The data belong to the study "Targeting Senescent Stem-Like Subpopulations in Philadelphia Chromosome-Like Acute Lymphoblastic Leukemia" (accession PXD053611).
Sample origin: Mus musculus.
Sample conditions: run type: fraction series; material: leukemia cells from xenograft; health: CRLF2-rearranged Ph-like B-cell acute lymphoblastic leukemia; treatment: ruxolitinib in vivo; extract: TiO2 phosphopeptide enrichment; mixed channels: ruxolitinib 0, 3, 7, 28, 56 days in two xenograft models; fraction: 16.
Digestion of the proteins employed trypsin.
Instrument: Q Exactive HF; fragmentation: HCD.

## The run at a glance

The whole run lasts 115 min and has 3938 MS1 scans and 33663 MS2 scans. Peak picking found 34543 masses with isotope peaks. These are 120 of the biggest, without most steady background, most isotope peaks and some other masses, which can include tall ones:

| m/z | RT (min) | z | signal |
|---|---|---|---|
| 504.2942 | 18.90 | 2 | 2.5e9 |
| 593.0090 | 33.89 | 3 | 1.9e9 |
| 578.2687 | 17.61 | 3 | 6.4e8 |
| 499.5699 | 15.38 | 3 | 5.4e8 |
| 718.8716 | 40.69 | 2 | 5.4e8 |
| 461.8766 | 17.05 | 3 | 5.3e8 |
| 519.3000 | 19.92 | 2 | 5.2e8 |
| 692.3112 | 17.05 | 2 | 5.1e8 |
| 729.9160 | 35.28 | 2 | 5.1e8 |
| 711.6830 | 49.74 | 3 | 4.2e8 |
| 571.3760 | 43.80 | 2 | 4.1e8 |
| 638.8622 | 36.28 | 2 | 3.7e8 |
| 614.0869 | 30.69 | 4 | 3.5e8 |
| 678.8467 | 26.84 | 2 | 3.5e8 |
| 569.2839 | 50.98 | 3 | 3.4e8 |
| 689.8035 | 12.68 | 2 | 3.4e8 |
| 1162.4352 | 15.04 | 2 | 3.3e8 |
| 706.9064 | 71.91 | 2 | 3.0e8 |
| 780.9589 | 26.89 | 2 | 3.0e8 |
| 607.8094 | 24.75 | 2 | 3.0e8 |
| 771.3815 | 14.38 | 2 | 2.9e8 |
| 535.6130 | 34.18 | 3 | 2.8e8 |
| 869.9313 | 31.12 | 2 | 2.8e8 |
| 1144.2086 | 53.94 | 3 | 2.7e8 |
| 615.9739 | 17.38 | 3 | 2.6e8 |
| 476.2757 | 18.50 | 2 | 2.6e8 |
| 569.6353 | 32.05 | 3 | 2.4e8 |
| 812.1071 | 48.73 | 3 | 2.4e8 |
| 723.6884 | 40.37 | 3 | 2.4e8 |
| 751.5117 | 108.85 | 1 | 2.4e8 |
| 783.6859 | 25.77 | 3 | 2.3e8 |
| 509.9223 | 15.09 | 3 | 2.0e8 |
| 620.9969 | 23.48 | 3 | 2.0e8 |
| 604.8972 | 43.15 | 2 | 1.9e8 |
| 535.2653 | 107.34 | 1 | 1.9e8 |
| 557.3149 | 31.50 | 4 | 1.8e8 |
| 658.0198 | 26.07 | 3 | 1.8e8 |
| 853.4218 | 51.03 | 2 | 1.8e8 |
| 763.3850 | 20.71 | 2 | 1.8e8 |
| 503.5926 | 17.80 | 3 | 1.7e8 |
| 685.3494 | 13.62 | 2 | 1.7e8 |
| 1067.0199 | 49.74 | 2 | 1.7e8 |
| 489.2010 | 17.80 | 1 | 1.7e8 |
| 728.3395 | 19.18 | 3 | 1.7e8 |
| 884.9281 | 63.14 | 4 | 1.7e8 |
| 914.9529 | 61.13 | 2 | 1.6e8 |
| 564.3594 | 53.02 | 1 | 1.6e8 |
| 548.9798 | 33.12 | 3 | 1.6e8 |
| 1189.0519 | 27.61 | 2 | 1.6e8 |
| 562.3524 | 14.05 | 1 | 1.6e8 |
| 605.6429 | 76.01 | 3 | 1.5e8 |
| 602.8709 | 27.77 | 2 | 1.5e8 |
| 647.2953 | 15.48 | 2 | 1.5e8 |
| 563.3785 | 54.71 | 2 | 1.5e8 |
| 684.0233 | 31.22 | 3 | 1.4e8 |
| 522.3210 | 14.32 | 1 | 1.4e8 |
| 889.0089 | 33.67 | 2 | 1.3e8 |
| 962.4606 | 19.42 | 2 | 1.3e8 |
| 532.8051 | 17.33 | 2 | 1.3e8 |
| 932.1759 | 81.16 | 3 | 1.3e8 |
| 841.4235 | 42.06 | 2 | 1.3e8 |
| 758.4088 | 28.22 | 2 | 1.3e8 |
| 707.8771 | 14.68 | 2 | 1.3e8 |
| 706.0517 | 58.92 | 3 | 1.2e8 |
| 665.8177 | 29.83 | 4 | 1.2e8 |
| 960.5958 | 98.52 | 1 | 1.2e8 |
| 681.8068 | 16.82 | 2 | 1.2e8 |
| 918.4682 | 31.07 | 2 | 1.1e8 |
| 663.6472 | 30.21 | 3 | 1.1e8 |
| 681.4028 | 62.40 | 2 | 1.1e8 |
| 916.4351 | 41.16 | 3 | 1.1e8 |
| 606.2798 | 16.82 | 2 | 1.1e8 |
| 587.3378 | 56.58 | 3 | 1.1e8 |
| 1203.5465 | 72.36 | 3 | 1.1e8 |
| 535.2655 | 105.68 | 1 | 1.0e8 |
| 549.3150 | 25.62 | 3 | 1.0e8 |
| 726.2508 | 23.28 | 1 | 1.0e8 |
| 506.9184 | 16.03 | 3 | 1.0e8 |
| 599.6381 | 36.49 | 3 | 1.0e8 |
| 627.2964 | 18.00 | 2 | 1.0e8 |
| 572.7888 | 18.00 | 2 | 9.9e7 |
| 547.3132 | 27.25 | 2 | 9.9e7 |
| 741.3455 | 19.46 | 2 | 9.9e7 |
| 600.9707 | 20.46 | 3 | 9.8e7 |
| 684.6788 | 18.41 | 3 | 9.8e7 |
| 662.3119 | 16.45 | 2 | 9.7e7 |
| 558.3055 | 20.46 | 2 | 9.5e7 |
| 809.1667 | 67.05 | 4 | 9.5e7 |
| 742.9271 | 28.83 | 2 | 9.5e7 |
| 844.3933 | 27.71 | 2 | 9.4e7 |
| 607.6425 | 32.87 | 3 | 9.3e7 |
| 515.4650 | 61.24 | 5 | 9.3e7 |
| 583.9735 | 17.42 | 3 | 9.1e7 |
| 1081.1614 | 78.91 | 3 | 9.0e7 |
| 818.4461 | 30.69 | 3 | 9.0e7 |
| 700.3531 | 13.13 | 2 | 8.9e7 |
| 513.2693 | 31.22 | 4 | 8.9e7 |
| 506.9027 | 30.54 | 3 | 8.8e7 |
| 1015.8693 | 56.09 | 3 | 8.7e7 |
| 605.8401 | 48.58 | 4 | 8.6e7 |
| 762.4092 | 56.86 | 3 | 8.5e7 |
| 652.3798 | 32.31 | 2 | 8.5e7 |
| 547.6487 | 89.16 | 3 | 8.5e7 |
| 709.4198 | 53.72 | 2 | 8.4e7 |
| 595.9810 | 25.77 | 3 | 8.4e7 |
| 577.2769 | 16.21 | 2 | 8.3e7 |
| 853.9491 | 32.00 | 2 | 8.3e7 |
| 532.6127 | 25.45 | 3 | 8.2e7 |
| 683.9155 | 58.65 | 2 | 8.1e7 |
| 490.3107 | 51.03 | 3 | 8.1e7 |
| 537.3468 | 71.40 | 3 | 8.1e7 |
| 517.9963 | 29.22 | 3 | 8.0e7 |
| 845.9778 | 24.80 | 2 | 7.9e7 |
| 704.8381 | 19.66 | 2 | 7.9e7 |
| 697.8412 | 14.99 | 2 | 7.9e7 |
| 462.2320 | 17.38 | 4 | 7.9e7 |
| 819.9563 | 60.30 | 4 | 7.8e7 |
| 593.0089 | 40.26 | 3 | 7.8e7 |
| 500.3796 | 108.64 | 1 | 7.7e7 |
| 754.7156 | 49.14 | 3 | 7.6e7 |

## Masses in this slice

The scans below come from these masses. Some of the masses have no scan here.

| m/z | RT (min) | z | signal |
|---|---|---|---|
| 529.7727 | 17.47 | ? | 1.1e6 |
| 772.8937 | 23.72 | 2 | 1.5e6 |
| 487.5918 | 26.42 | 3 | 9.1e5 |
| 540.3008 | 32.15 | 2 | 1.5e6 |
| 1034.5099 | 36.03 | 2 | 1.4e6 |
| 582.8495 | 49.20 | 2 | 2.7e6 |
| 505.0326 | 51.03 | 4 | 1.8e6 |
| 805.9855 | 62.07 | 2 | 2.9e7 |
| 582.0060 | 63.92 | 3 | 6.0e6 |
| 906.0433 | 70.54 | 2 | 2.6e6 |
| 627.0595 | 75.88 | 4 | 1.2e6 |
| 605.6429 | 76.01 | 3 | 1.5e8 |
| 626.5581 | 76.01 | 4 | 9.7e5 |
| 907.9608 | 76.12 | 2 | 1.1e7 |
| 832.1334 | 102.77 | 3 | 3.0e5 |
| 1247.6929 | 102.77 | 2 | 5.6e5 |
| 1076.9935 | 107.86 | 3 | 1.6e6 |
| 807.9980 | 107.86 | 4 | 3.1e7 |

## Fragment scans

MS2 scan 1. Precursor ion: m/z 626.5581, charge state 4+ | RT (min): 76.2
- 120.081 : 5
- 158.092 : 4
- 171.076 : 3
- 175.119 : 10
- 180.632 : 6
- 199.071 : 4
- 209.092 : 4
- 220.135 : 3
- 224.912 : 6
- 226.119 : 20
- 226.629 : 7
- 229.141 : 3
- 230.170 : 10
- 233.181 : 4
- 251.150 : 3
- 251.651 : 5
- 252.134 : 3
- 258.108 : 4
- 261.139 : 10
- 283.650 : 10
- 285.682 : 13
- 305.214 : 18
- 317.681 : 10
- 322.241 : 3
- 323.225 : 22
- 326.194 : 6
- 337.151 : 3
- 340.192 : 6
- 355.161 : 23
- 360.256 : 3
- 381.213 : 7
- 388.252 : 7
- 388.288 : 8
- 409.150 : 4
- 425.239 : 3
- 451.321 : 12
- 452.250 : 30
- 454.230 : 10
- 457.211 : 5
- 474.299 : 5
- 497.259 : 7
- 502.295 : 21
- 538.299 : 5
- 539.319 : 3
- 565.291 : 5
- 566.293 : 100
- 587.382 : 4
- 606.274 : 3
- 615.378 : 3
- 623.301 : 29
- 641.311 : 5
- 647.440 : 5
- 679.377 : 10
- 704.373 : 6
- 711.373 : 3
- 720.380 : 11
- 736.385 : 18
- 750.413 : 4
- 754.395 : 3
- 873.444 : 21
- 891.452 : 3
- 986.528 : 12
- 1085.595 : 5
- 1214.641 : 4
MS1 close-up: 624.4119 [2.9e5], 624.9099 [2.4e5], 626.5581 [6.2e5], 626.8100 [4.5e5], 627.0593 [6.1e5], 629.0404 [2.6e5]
Peptide call: (+304.21)-M(+15.99)NLASEPQEVLHIGS(+79.97)AHNR (confidence 0.99)
Peak labels:
- y1-NH3, 158.092
- y1, 175.119
- int PQ, 226.119
- int LH, 251.150
- int QE, 258.108
- cleaved tag, 305.214
- int EPQ-H2O, 337.151
- int EPQ, 355.161
- int IGS(+79.97)A, 409.150
- b1, 452.250
- int PQEV, 454.230
- y4, 497.259
- b2-CH4SO, 502.295
- a2, 538.299
- b2, 566.293
- b3-CH4SO, 615.378
- y6-H3PO4, 623.301
- b3, 679.377
- int PQEVLH, 704.373
- y13-H3PO4(2+), 720.380
- y7-H3PO4, 736.385
- b4, 750.413
- y8-H3PO4, 873.444
- y9-H3PO4, 986.528
- y10-H3PO4, 1085.595
- y11-H3PO4, 1214.641

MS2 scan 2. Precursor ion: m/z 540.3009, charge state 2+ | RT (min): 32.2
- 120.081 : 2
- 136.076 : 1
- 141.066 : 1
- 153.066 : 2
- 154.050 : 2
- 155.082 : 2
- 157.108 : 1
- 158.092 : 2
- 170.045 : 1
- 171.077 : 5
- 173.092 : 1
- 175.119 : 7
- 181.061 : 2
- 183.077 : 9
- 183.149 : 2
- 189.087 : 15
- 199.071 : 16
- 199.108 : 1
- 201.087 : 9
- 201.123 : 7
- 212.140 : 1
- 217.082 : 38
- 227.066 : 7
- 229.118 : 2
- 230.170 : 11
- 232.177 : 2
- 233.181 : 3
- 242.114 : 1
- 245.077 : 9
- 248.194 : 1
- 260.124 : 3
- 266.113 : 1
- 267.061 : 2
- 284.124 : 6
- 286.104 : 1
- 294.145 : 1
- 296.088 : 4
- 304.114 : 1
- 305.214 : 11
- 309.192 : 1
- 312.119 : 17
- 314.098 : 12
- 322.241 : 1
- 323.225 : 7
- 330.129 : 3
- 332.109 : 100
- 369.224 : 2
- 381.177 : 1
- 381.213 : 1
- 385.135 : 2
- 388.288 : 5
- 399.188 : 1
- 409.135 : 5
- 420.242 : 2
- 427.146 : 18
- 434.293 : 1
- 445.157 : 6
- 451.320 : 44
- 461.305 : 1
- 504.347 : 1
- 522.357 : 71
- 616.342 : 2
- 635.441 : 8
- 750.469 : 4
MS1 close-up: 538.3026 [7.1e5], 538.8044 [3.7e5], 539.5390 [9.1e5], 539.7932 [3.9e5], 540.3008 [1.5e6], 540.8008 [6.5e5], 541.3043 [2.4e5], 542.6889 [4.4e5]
Peptide call: (+42.01)-ASEDIAK(+304.21) (confidence 0.75)
Peak labels:
- a2, 173.092
- b2-H2O, 183.077
- b2, 201.087
- cleaved tag, 305.214
- b3-H2O, 312.119
- int SED-H2O, 314.098
- b3, 330.129
- int SED, 332.109
- b4-H2O, 427.146
- y1-NH3, 434.293
- b4, 445.157
- y1, 451.320
- y2-H2O, 504.347
- y2, 522.357
- y3, 635.441
- y4, 750.469

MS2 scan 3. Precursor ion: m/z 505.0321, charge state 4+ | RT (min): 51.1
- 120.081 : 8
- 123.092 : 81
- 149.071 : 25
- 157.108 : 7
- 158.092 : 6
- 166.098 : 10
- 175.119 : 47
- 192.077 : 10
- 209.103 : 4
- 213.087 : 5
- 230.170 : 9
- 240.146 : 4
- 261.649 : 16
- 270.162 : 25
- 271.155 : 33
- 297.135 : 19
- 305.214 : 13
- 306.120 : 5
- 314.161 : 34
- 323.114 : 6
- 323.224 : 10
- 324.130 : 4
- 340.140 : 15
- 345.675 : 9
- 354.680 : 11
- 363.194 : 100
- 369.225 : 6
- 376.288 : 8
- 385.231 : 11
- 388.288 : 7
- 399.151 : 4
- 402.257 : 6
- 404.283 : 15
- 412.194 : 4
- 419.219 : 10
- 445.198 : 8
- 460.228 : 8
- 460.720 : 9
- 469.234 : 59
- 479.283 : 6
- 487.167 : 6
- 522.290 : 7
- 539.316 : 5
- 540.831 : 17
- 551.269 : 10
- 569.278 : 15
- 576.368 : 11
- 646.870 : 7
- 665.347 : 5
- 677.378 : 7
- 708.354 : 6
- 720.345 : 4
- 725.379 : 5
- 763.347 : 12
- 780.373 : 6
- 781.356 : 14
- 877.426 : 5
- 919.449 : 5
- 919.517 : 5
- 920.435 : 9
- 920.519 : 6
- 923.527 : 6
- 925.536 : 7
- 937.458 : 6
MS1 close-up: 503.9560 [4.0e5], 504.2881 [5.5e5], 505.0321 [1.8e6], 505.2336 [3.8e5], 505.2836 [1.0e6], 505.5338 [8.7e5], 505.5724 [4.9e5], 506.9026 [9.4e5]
Peptide call: (+304.21)-VK(+304.21)EDPDGEHARR (confidence 0.99)
Peak labels:
- y1-H2O, 157.108
- y1-NH3, 158.092
- y1, 175.119
- int HA, 209.103
- int DP, 213.087
- y4-NH3(2+), 261.649
- y4(2+), 270.162
- cleaved tag, 305.214
- int GEH-H2O, 306.120
- int GEH, 324.130
- y6-NH3(2+), 354.680
- y6(2+), 363.194
- a1, 376.288
- y3-NH3, 385.231
- int PDGE, 399.151
- y3, 402.257
- b1, 404.283
- y7-NH3(2+), 412.194
- y8-H2O(2+), 460.228
- y8-NH3(2+), 460.720
- y8(2+), 469.234
- y4-NH3, 522.290
- y4, 539.316
- b4(2+), 540.831
- b6(2+), 646.870
- int K(+304.21)ED, 677.378
- y6-NH3, 708.354
- y6, 725.379
- y8-H2O, 919.449
- y8-NH3, 920.435
- y8, 937.458

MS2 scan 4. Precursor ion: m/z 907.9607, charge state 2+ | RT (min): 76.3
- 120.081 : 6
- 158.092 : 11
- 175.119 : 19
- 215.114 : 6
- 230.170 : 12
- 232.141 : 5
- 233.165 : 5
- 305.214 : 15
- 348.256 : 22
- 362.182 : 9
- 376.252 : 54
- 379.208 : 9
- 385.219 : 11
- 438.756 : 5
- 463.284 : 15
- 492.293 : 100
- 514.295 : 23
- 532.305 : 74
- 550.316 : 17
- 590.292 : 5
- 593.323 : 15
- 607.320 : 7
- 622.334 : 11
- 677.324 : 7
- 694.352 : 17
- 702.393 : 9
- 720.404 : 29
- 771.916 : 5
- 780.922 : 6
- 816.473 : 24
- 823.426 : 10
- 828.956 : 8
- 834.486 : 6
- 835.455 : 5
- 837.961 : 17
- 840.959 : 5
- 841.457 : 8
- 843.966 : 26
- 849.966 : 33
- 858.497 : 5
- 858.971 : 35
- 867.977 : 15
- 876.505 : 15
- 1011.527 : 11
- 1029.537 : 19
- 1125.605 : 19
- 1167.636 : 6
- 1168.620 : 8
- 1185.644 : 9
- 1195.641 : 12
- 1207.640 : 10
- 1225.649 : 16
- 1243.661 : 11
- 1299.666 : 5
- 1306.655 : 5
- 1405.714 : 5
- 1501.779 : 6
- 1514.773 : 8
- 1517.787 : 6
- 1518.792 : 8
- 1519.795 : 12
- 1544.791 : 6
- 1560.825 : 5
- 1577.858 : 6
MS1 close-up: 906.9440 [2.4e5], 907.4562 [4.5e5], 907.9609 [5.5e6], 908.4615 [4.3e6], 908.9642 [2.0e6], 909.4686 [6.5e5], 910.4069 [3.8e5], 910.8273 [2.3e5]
Peptide call: (+304.21)-ASS(+79.97)PPDRIDIFGR (confidence 0.99)
Peak labels:
- immonium F, 120.081
- y1-NH3, 158.092
- y1, 175.119
- y2-NH3, 215.114
- y2, 232.141
- cleaved tag, 305.214
- a1, 348.256
- y3-NH3, 362.182
- b1, 376.252
- y3, 379.208
- int DRI, 385.219
- y7(2+), 438.756
- b2, 463.284
- y4, 492.293
- b3-H3PO4, 532.305
- y5-NH3, 590.292
- y10(2+), 593.323
- y5, 607.320
- int PPDRID, 694.352
- y6-H2O, 702.393
- y6, 720.404
- b12-H3PO4(2+), 771.916
- y7-H2O, 858.497
- precursor-H3PO4(2+), 858.971
- y7, 876.505
- y10-H2O, 1167.636
- y10-NH3, 1168.620
- y10, 1185.644
- b9-H3PO4, 1225.649

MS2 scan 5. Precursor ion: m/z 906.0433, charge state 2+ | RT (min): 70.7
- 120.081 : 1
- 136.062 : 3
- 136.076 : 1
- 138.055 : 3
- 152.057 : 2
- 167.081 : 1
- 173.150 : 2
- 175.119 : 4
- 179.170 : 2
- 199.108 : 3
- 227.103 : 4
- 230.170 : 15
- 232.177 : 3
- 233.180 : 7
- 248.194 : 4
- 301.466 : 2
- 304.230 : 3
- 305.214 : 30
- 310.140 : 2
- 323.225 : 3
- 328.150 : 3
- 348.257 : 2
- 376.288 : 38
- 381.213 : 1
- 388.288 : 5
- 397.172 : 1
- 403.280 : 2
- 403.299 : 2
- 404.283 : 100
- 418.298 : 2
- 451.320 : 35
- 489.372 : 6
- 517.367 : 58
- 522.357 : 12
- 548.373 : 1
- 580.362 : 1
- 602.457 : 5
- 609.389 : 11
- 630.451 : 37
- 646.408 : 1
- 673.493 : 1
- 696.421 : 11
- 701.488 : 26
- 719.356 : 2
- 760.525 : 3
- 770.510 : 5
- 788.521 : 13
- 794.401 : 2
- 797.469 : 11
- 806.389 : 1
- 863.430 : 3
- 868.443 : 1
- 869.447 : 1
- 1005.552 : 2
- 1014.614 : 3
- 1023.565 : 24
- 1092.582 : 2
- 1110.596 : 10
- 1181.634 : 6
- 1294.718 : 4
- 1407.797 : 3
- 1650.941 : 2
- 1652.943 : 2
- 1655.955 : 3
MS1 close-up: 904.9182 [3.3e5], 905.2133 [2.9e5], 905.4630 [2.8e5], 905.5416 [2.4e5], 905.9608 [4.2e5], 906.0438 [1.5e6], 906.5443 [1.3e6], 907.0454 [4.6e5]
Peptide call: (+304.21)-VILASPETSSAK(+304.21) (confidence 0.99)
Peak labels:
- int PE-CO, 199.108
- int PE, 227.103
- cleaved tag, 305.214
- int PET-H2O, 310.140
- int PET, 328.150
- a1, 376.288
- b1, 404.283
- y1, 451.320
- a2, 489.372
- b2, 517.367
- y2, 522.357
- a3, 602.457
- y3, 609.389
- b3, 630.451
- a4, 673.493
- y4, 696.421
- b4, 701.488
- a5, 760.525
- b5-H2O, 770.510
- b5, 788.521
- y5, 797.469
- y7-H2O, 1005.552
- b7, 1014.614
- y7, 1023.565
- y8-H2O, 1092.582
- y8, 1110.596
- y9, 1181.634
- y10, 1294.718
- y11, 1407.797

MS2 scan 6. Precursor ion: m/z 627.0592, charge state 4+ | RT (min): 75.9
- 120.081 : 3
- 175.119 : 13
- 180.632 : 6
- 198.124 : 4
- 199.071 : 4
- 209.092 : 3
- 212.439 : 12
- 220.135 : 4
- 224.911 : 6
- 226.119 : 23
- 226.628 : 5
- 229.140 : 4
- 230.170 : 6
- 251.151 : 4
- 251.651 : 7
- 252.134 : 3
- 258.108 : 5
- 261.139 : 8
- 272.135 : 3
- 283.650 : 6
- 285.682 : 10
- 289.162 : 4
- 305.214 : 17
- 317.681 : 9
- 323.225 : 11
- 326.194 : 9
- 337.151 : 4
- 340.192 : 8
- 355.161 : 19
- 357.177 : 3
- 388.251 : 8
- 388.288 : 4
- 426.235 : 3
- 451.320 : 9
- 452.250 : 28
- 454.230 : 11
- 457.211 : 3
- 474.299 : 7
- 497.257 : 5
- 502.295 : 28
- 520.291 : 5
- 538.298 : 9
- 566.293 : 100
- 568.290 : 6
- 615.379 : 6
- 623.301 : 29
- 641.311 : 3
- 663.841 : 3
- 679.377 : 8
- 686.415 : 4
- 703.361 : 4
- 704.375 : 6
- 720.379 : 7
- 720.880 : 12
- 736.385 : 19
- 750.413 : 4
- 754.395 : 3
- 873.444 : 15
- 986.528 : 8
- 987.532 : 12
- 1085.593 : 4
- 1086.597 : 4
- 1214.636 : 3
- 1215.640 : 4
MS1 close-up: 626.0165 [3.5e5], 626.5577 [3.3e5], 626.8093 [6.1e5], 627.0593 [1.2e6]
Peptide call: (+304.21)-M(+15.99)NLASEPQEVLHIGS(+79.97)AHNR with an M+2 precursor (confidence 0.99)
Peak labels:
- y1, 175.119
- int PQ-CO, 198.124
- int PQ, 226.119
- int LH, 251.151
- int QE, 258.108
- y2-NH3, 272.135
- y2, 289.162
- cleaved tag, 305.214
- int EPQ-H2O, 337.151
- int EPQ, 355.161
- int QEV, 357.177
- b1, 452.250
- int PQEV, 454.230
- y4, 497.257
- b2-CH4SO, 502.295
- a2, 538.298
- b2, 566.293
- b3-CH4SO, 615.379
- y6-H3PO4, 623.301
- b3, 679.377
- b4-CH4SO, 686.415
- int PQEVLH, 704.375
- y13-H3PO4(2+), 720.379
- y13-H3PO4(2+) 13C, 720.880
- y7-H3PO4, 736.385
- b4, 750.413
- y8-H3PO4, 873.444
- y9-H3PO4, 986.528
- y9-H3PO4 13C, 987.532
- y10-H3PO4, 1085.593
- y10-H3PO4 13C, 1086.597
- y11-H3PO4, 1214.636
- y11-H3PO4 13C, 1215.640

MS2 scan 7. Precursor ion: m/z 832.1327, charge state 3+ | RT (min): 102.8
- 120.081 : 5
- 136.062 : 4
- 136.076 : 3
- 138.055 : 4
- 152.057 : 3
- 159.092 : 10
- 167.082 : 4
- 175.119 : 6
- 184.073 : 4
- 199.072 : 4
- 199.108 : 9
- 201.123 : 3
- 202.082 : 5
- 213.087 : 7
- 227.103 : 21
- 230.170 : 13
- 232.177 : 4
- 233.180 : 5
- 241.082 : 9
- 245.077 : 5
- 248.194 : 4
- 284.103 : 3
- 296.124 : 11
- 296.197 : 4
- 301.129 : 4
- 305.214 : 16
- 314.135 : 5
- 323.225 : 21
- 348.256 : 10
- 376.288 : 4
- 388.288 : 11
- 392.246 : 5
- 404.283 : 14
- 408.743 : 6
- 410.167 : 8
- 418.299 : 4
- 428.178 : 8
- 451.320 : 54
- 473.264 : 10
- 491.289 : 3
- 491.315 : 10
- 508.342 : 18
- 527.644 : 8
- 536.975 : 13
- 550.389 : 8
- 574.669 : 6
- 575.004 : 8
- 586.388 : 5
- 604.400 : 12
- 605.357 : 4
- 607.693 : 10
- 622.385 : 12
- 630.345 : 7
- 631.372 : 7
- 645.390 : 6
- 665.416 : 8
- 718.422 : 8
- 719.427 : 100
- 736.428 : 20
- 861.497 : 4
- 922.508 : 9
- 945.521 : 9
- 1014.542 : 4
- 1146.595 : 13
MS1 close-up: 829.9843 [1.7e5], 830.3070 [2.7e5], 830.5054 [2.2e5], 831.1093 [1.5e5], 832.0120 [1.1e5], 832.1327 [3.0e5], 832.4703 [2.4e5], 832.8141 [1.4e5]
Peptide call: (+304.21)-VSIDPESNIISIWNNGK(+304.21) (confidence 0.99)
Peak labels:
- immonium W, 159.092
- int SN-H2O, 184.073
- int PE-CO, 199.108
- int SI, 201.123
- int SN, 202.082
- int DP, 213.087
- int PE, 227.103
- int PES-H2O, 296.124
- int WN, 301.129
- cleaved tag, 305.214
- int PES, 314.135
- a1, 376.288
- b1, 404.283
- int PESN, 428.178
- y1, 451.320
- b2, 491.315
- y2, 508.342
- b3-H2O, 586.388
- b3, 604.400
- y3-NH3, 605.357
- y3, 622.385
- y4-H2O, 718.422
- b4, 719.427
- y4, 736.428
- y5, 922.508
- b6, 945.521
- b7-H2O, 1014.542
- b8, 1146.595

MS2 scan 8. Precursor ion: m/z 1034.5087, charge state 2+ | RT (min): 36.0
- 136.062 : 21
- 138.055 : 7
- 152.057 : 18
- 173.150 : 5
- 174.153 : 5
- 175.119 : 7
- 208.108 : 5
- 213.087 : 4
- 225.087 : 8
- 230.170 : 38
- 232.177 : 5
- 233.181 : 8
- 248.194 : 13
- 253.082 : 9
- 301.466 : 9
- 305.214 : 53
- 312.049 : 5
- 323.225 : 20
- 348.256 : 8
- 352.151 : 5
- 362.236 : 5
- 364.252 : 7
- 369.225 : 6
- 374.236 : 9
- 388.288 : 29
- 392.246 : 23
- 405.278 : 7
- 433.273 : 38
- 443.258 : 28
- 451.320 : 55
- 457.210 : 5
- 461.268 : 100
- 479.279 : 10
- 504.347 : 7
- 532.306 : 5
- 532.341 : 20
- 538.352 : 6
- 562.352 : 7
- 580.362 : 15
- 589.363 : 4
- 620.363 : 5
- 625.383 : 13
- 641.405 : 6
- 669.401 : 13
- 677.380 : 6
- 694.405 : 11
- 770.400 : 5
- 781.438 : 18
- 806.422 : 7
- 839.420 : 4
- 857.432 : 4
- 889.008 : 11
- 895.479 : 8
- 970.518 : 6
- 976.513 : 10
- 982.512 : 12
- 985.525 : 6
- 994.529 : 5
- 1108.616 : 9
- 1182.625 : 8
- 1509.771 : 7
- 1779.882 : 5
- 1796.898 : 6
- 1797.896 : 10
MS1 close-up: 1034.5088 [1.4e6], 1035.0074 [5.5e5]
Peptide call: (+304.21)-SSPT(+79.97)Q(+0.98)SLSNSNEK(+304.21) (confidence 0.80); or (+304.21)-SSPT(+79.97)QSLSNSNEK(+304.21) with an M+1 precursor (confidence 0.05)
The 1 Da shift has two readings: isotope or deamidation.
Peak labels (first sequence):
- cleaved tag, 305.214
- a1, 364.252
- b1, 392.246
- y1, 451.320
- b2-H2O, 461.268
- b2, 479.279
- y2-H2O, 562.352
- y2, 580.362
- y3-NH3, 677.380
- y3, 694.405
- y4, 781.438
- y5, 895.479
- y6, 982.512
- precursor-H3PO4(2+), 985.525
- y8, 1182.625

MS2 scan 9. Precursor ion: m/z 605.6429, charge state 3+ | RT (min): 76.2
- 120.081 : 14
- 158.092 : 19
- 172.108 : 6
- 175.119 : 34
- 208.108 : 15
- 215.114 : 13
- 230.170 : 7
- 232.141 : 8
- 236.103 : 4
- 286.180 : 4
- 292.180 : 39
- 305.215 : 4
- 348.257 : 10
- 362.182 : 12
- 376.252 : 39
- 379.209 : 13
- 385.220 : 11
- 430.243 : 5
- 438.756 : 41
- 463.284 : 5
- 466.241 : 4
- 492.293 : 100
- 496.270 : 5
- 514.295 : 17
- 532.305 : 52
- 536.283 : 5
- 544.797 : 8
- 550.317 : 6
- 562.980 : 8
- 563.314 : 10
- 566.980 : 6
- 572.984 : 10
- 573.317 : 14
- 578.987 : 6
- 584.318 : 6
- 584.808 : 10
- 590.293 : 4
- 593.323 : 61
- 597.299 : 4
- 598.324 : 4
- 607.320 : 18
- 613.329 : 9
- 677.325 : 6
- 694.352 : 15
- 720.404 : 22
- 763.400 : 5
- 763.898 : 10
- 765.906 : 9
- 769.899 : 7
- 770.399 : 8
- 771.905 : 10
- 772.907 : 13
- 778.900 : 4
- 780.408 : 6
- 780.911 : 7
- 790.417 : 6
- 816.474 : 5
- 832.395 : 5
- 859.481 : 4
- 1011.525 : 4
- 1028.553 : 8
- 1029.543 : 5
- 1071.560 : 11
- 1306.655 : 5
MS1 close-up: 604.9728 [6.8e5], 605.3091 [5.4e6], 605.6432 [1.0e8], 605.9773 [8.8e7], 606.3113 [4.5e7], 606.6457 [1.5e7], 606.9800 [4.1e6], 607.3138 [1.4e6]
The same neutral mass as scan 4, at another charge and at about the same time. Recurring here: scan 4's y1, y2, y3, y4, y5, y6, y7(2+) and y10(2+).
Peptide call: (+304.21)-ASS(+79.97)PPDRIDIFGR (confidence 0.99)
Peak labels:
- immonium F, 120.081
- y1-NH3, 158.092
- y1, 175.119
- y2-NH3, 215.114
- y2, 232.141
- cleaved tag, 305.215
- a1, 348.257
- y3-NH3, 362.182
- b1, 376.252
- y3, 379.209
- int DRI, 385.220
- y7-NH3(2+), 430.243
- y7(2+), 438.756
- b2, 463.284
- int PPDR, 466.241
- y4, 492.293
- y8(2+), 496.270
- b3-H3PO4, 532.305
- y9-NH3(2+), 536.283
- y9(2+), 544.797
- precursor-H3PO4(3+), 572.984
- precursor-H3PO4(3+) 13C, 573.317
- y10-H2O(2+), 584.318
- y10-NH3(2+), 584.808
- y5-NH3, 590.293
- y10(2+), 593.323
- int PDRID, 597.299
- y5, 607.320
- b9-H3PO4(2+), 613.329
- int PPDRID, 694.352
- y6, 720.404
- y7-NH3, 859.481
- y9-NH3, 1071.560

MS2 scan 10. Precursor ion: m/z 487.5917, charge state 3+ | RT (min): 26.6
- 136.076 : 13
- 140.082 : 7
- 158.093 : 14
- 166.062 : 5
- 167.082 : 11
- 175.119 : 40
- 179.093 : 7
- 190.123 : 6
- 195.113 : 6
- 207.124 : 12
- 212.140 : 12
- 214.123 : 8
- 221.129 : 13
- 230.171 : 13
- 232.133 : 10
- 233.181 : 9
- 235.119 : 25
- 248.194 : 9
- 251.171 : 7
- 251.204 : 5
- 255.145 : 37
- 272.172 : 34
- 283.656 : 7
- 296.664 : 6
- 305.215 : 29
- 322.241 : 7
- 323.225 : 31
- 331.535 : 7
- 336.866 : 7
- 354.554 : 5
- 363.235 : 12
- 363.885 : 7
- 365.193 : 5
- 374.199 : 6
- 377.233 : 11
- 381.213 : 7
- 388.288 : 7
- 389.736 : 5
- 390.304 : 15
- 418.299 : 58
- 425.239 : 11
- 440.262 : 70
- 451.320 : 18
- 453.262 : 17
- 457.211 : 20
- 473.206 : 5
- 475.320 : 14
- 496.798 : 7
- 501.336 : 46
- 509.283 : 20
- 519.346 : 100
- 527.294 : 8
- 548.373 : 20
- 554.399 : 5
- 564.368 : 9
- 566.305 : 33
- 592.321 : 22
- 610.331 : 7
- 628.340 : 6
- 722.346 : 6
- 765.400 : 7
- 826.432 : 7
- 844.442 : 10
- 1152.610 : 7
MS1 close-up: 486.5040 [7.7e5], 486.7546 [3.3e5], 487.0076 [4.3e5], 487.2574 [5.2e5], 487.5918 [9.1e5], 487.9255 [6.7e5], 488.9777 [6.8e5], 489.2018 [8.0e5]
Peptide call: (+304.21)-ITPHT(+79.97)SPAPR (confidence 0.85); or (+304.21)-ITPHTS(+79.97)PAPR (confidence 0.10); or (+304.21)-IT(+79.97)PHTSPAPR (confidence 0.05)
Positional isomers that this scan does not fully resolve.
Peak labels (first sequence):
- y1-NH3, 158.093
- y1, 175.119
- int PH-CO, 207.124
- int PH, 235.119
- y2-NH3, 255.145
- y2, 272.172
- cleaved tag, 305.215
- y7-H3PO4(2+), 374.199
- b4(2+), 377.233
- a1, 390.304
- b1, 418.299
- y4, 440.262
- b2-H2O, 501.336
- y5-H2O, 509.283
- b2, 519.346
- y5, 527.294
- y6-H3PO4, 610.331
- y8-H3PO4, 844.442

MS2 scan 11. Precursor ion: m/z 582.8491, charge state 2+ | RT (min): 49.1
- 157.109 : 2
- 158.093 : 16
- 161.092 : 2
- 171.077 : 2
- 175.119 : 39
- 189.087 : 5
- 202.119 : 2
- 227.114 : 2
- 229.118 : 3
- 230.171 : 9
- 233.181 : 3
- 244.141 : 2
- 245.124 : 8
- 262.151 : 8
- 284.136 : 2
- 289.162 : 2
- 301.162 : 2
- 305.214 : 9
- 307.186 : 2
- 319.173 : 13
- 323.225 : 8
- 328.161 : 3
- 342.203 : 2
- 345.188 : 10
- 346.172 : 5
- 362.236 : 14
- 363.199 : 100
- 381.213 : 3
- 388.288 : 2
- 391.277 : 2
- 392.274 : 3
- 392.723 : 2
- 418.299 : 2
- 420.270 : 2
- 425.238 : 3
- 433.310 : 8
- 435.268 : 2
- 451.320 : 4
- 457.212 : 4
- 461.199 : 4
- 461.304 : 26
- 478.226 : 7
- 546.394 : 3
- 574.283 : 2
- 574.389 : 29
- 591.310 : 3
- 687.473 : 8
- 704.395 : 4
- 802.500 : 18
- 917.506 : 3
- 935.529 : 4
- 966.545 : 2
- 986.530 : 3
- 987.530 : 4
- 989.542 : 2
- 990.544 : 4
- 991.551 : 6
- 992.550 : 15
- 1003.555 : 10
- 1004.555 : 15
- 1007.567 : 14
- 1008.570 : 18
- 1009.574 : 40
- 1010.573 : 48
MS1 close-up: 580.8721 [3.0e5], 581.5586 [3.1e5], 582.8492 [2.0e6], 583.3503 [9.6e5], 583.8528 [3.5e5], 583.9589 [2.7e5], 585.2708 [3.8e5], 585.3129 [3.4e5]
Peptide call: (+304.21)-GVLLDTSR (confidence 0.99)
Peak labels:
- y1-H2O, 157.109
- y1-NH3, 158.093
- int TS-CO, 161.092
- int TS-H2O, 171.077
- y1, 175.119
- int TS, 189.087
- int LD, 229.118
- y2-H2O, 244.141
- y2-NH3, 245.124
- y2, 262.151
- cleaved tag, 305.214
- int LLD, 342.203
- y3-H2O, 345.188
- y3-NH3, 346.172
- b1, 362.236
- y3, 363.199
- a2, 433.310
- y4-NH3, 461.199
- b2, 461.304
- y4, 478.226
- a3, 546.394
- y5-NH3, 574.283
- b3, 574.389
- y5, 591.310
- b4, 687.473
- y6, 704.395
- b5, 802.500

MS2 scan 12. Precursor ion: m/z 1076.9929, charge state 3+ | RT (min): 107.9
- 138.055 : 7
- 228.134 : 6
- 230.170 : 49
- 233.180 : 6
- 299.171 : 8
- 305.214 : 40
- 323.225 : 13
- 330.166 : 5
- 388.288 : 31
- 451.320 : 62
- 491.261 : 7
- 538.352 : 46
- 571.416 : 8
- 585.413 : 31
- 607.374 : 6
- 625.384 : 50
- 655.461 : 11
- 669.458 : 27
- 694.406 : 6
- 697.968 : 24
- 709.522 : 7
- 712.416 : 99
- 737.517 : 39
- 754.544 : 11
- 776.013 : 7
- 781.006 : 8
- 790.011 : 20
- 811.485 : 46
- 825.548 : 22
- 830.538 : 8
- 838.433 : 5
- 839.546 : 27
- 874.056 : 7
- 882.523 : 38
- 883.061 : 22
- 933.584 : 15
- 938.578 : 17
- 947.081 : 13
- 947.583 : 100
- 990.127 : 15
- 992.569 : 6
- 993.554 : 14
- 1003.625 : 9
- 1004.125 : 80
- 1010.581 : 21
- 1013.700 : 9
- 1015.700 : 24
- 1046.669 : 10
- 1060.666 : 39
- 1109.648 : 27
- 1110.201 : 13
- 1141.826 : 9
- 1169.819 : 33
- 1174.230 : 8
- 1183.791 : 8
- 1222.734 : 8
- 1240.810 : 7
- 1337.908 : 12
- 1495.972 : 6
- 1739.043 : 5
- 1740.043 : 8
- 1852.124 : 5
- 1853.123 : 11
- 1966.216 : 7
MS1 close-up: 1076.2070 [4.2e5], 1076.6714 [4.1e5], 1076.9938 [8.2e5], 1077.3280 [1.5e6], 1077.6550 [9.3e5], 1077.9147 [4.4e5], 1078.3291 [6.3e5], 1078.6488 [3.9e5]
Peptide call: (+304.21)-K(+304.21)K(+304.21)PAGPSVSELIVQAVSSSK(+304.21) (confidence 0.99)
Peak labels:
- int VQ, 228.134
- int VQA, 299.171
- cleaved tag, 305.214
- int SEL, 330.166
- y1, 451.320
- y2, 538.352
- b2(2+), 585.413
- y3-H2O, 607.374
- y3, 625.384
- b4(2+), 669.458
- y4-H2O, 694.406
- b5(2+), 697.968
- a1, 709.522
- y4, 712.416
- b1, 737.517
- b7-H2O(2+), 781.006
- b7(2+), 790.011
- y5, 811.485
- b8-H2O(2+), 830.538
- b8(2+), 839.546
- b9-H2O(2+), 874.056
- y6, 882.523
- b9(2+), 883.061
- b10-H2O(2+), 938.578
- b10(2+), 947.583
- y7-H2O, 992.569
- y7-NH3, 993.554
- b11(2+), 1004.125
- y7, 1010.581
- b12(2+), 1060.666
- y8, 1109.648
- b13(2+), 1110.201
- a2, 1141.826
- b2, 1169.819
- b14(2+), 1174.230
- y9, 1222.734
- b4, 1337.908

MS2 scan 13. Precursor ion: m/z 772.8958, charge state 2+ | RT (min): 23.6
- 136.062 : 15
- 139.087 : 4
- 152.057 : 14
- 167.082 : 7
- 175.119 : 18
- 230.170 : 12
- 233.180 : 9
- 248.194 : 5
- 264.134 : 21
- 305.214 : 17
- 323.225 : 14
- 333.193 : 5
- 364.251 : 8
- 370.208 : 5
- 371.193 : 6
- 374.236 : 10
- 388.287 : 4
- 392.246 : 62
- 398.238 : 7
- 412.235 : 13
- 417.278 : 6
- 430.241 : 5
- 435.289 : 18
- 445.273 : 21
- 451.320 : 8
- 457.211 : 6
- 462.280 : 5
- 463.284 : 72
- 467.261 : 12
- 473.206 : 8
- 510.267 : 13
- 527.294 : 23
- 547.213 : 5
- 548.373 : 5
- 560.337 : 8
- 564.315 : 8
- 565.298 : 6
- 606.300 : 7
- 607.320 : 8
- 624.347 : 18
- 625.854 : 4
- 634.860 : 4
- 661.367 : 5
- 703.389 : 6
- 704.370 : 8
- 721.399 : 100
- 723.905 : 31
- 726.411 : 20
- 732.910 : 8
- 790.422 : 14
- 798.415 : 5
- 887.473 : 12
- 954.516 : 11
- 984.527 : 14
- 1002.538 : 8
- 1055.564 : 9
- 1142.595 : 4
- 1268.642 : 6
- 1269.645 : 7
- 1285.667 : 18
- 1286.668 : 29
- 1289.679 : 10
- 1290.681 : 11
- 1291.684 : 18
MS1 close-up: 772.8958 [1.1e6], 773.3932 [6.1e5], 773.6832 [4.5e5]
Peptide call: (+304.21)-SAPPS(+79.97)PPPPGTR (confidence 0.99)
Peak labels:
- y1, 175.119
- cleaved tag, 305.214
- a1, 364.251
- b1, 392.246
- y4, 430.241
- a2, 435.289
- b2-H2O, 445.273
- b2, 463.284
- y5-NH3, 510.267
- y5, 527.294
- b3, 560.337
- y6-NH3, 607.320
- y6, 624.347
- y7-H2O, 703.389
- y7-NH3, 704.370
- y7, 721.399
- precursor-H3PO4(2+), 723.905
- b5-H3PO4, 726.411
- y8-H3PO4, 790.422
- y9-H3PO4, 887.473
- y10-H3PO4, 984.527
- y11-H3PO4, 1055.564

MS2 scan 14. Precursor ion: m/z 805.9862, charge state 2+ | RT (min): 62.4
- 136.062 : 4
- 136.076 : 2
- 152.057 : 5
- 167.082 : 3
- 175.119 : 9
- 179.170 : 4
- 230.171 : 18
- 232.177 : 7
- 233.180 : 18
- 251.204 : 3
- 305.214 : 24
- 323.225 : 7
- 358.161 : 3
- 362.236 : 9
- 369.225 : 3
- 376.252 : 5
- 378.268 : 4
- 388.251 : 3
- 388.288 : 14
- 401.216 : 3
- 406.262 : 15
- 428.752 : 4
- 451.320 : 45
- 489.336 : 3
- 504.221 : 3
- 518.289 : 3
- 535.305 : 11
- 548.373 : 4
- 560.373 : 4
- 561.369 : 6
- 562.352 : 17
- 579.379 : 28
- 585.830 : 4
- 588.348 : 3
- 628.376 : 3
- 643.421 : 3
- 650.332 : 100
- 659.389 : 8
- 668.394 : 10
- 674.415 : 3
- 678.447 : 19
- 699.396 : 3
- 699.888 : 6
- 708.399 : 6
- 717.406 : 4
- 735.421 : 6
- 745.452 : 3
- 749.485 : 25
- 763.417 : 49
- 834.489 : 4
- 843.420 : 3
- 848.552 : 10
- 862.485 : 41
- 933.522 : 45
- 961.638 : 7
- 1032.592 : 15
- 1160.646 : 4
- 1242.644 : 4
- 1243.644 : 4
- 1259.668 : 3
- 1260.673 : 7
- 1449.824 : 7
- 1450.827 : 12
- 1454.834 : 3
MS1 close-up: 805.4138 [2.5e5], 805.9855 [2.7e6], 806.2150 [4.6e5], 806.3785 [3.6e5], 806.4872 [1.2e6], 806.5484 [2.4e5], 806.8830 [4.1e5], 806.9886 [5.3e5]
Peptide call: (+304.21)-TEDIVAVQK(+304.21) (confidence 0.99)
Peak labels:
- cleaved tag, 305.214
- int EDI, 358.161
- a1, 378.268
- b1, 406.262
- y1, 451.320
- b2, 535.305
- y2-H2O, 561.369
- y2-NH3, 562.352
- y2, 579.379
- b3, 650.332
- y3, 678.447
- a4, 735.421
- y4, 749.485
- b4, 763.417
- a5, 834.489
- y5, 848.552
- b5, 862.485
- b6, 933.522
- y6, 961.638
- b7, 1032.592
- b8, 1160.646

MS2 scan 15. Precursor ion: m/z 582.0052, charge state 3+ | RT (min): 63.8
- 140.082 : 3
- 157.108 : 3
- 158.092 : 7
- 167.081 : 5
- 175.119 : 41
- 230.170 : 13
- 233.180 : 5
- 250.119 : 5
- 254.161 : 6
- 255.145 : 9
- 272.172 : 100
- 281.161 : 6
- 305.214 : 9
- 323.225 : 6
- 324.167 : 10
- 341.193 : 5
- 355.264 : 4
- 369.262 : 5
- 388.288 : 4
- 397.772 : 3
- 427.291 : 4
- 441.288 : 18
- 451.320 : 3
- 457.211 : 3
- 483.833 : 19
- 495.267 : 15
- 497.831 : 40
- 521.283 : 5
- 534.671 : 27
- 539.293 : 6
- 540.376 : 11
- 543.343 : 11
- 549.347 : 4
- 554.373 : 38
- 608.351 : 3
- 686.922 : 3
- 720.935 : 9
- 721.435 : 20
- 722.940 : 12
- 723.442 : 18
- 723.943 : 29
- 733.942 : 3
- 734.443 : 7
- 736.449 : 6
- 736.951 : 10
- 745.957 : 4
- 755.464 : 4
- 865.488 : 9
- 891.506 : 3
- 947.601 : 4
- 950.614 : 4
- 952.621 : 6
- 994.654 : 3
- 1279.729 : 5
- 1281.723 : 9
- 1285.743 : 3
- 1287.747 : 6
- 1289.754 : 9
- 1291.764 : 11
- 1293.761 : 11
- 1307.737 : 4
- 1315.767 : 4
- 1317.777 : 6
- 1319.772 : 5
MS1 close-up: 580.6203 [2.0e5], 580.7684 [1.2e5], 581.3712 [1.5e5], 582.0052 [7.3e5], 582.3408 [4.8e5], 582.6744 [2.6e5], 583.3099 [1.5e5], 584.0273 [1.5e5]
Peptide call: (+304.21)-K(+304.21)GSLLPTS(+79.97)PR (confidence 0.98)
Peak labels:
- y1-H2O, 157.108
- y1-NH3, 158.092
- y1, 175.119
- y2-H2O, 254.161
- y2-NH3, 255.145
- y2, 272.172
- cleaved tag, 305.214
- y3-H3PO4, 341.193
- b1(2+), 369.262
- b2(2+), 397.772
- b3(2+), 441.288
- b4(2+), 497.831
- y5-H3PO4, 539.293
- precursor-H3PO4(3+), 549.347
- b5(2+), 554.373
- b4, 994.654

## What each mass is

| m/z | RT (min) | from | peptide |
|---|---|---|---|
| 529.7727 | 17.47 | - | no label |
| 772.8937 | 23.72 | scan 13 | (+304.21)-SAPPS(+79.97)PPPPGTR |
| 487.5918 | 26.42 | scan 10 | (+304.21)-ITPHT(+79.97)SPAPR (site uncertain) |
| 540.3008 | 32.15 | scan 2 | (+42.01)-ASEDIAK(+304.21) (uncertain) |
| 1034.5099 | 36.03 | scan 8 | (+304.21)-SSPT(+79.97)Q(+0.98)SLSNSNEK(+304.21) (uncertain) |
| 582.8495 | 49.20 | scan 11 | (+304.21)-GVLLDTSR |
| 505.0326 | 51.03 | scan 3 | (+304.21)-VK(+304.21)EDPDGEHARR |
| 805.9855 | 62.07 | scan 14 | (+304.21)-TEDIVAVQK(+304.21) |
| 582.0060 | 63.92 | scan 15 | (+304.21)-K(+304.21)GSLLPTS(+79.97)PR |
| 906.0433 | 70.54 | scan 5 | (+304.21)-VILASPETSSAK(+304.21) |
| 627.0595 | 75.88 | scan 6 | (+304.21)-M(+15.99)NLASEPQEVLHIGS(+79.97)AHNR with an M+2 precursor |
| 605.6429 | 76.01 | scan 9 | (+304.21)-ASS(+79.97)PPDRIDIFGR |
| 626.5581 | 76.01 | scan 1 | (+304.21)-M(+15.99)NLASEPQEVLHIGS(+79.97)AHNR |
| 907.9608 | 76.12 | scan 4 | (+304.21)-ASS(+79.97)PPDRIDIFGR |
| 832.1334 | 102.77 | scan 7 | (+304.21)-VSIDPESNIISIWNNGK(+304.21) |
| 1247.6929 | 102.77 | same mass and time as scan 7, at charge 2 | (+304.21)-VSIDPESNIISIWNNGK(+304.21) |
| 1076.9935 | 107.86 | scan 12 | (+304.21)-K(+304.21)K(+304.21)PAGPSVSELIVQAVSSSK(+304.21) |
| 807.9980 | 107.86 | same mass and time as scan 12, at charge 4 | (+304.21)-K(+304.21)K(+304.21)PAGPSVSELIVQAVSSSK(+304.21) |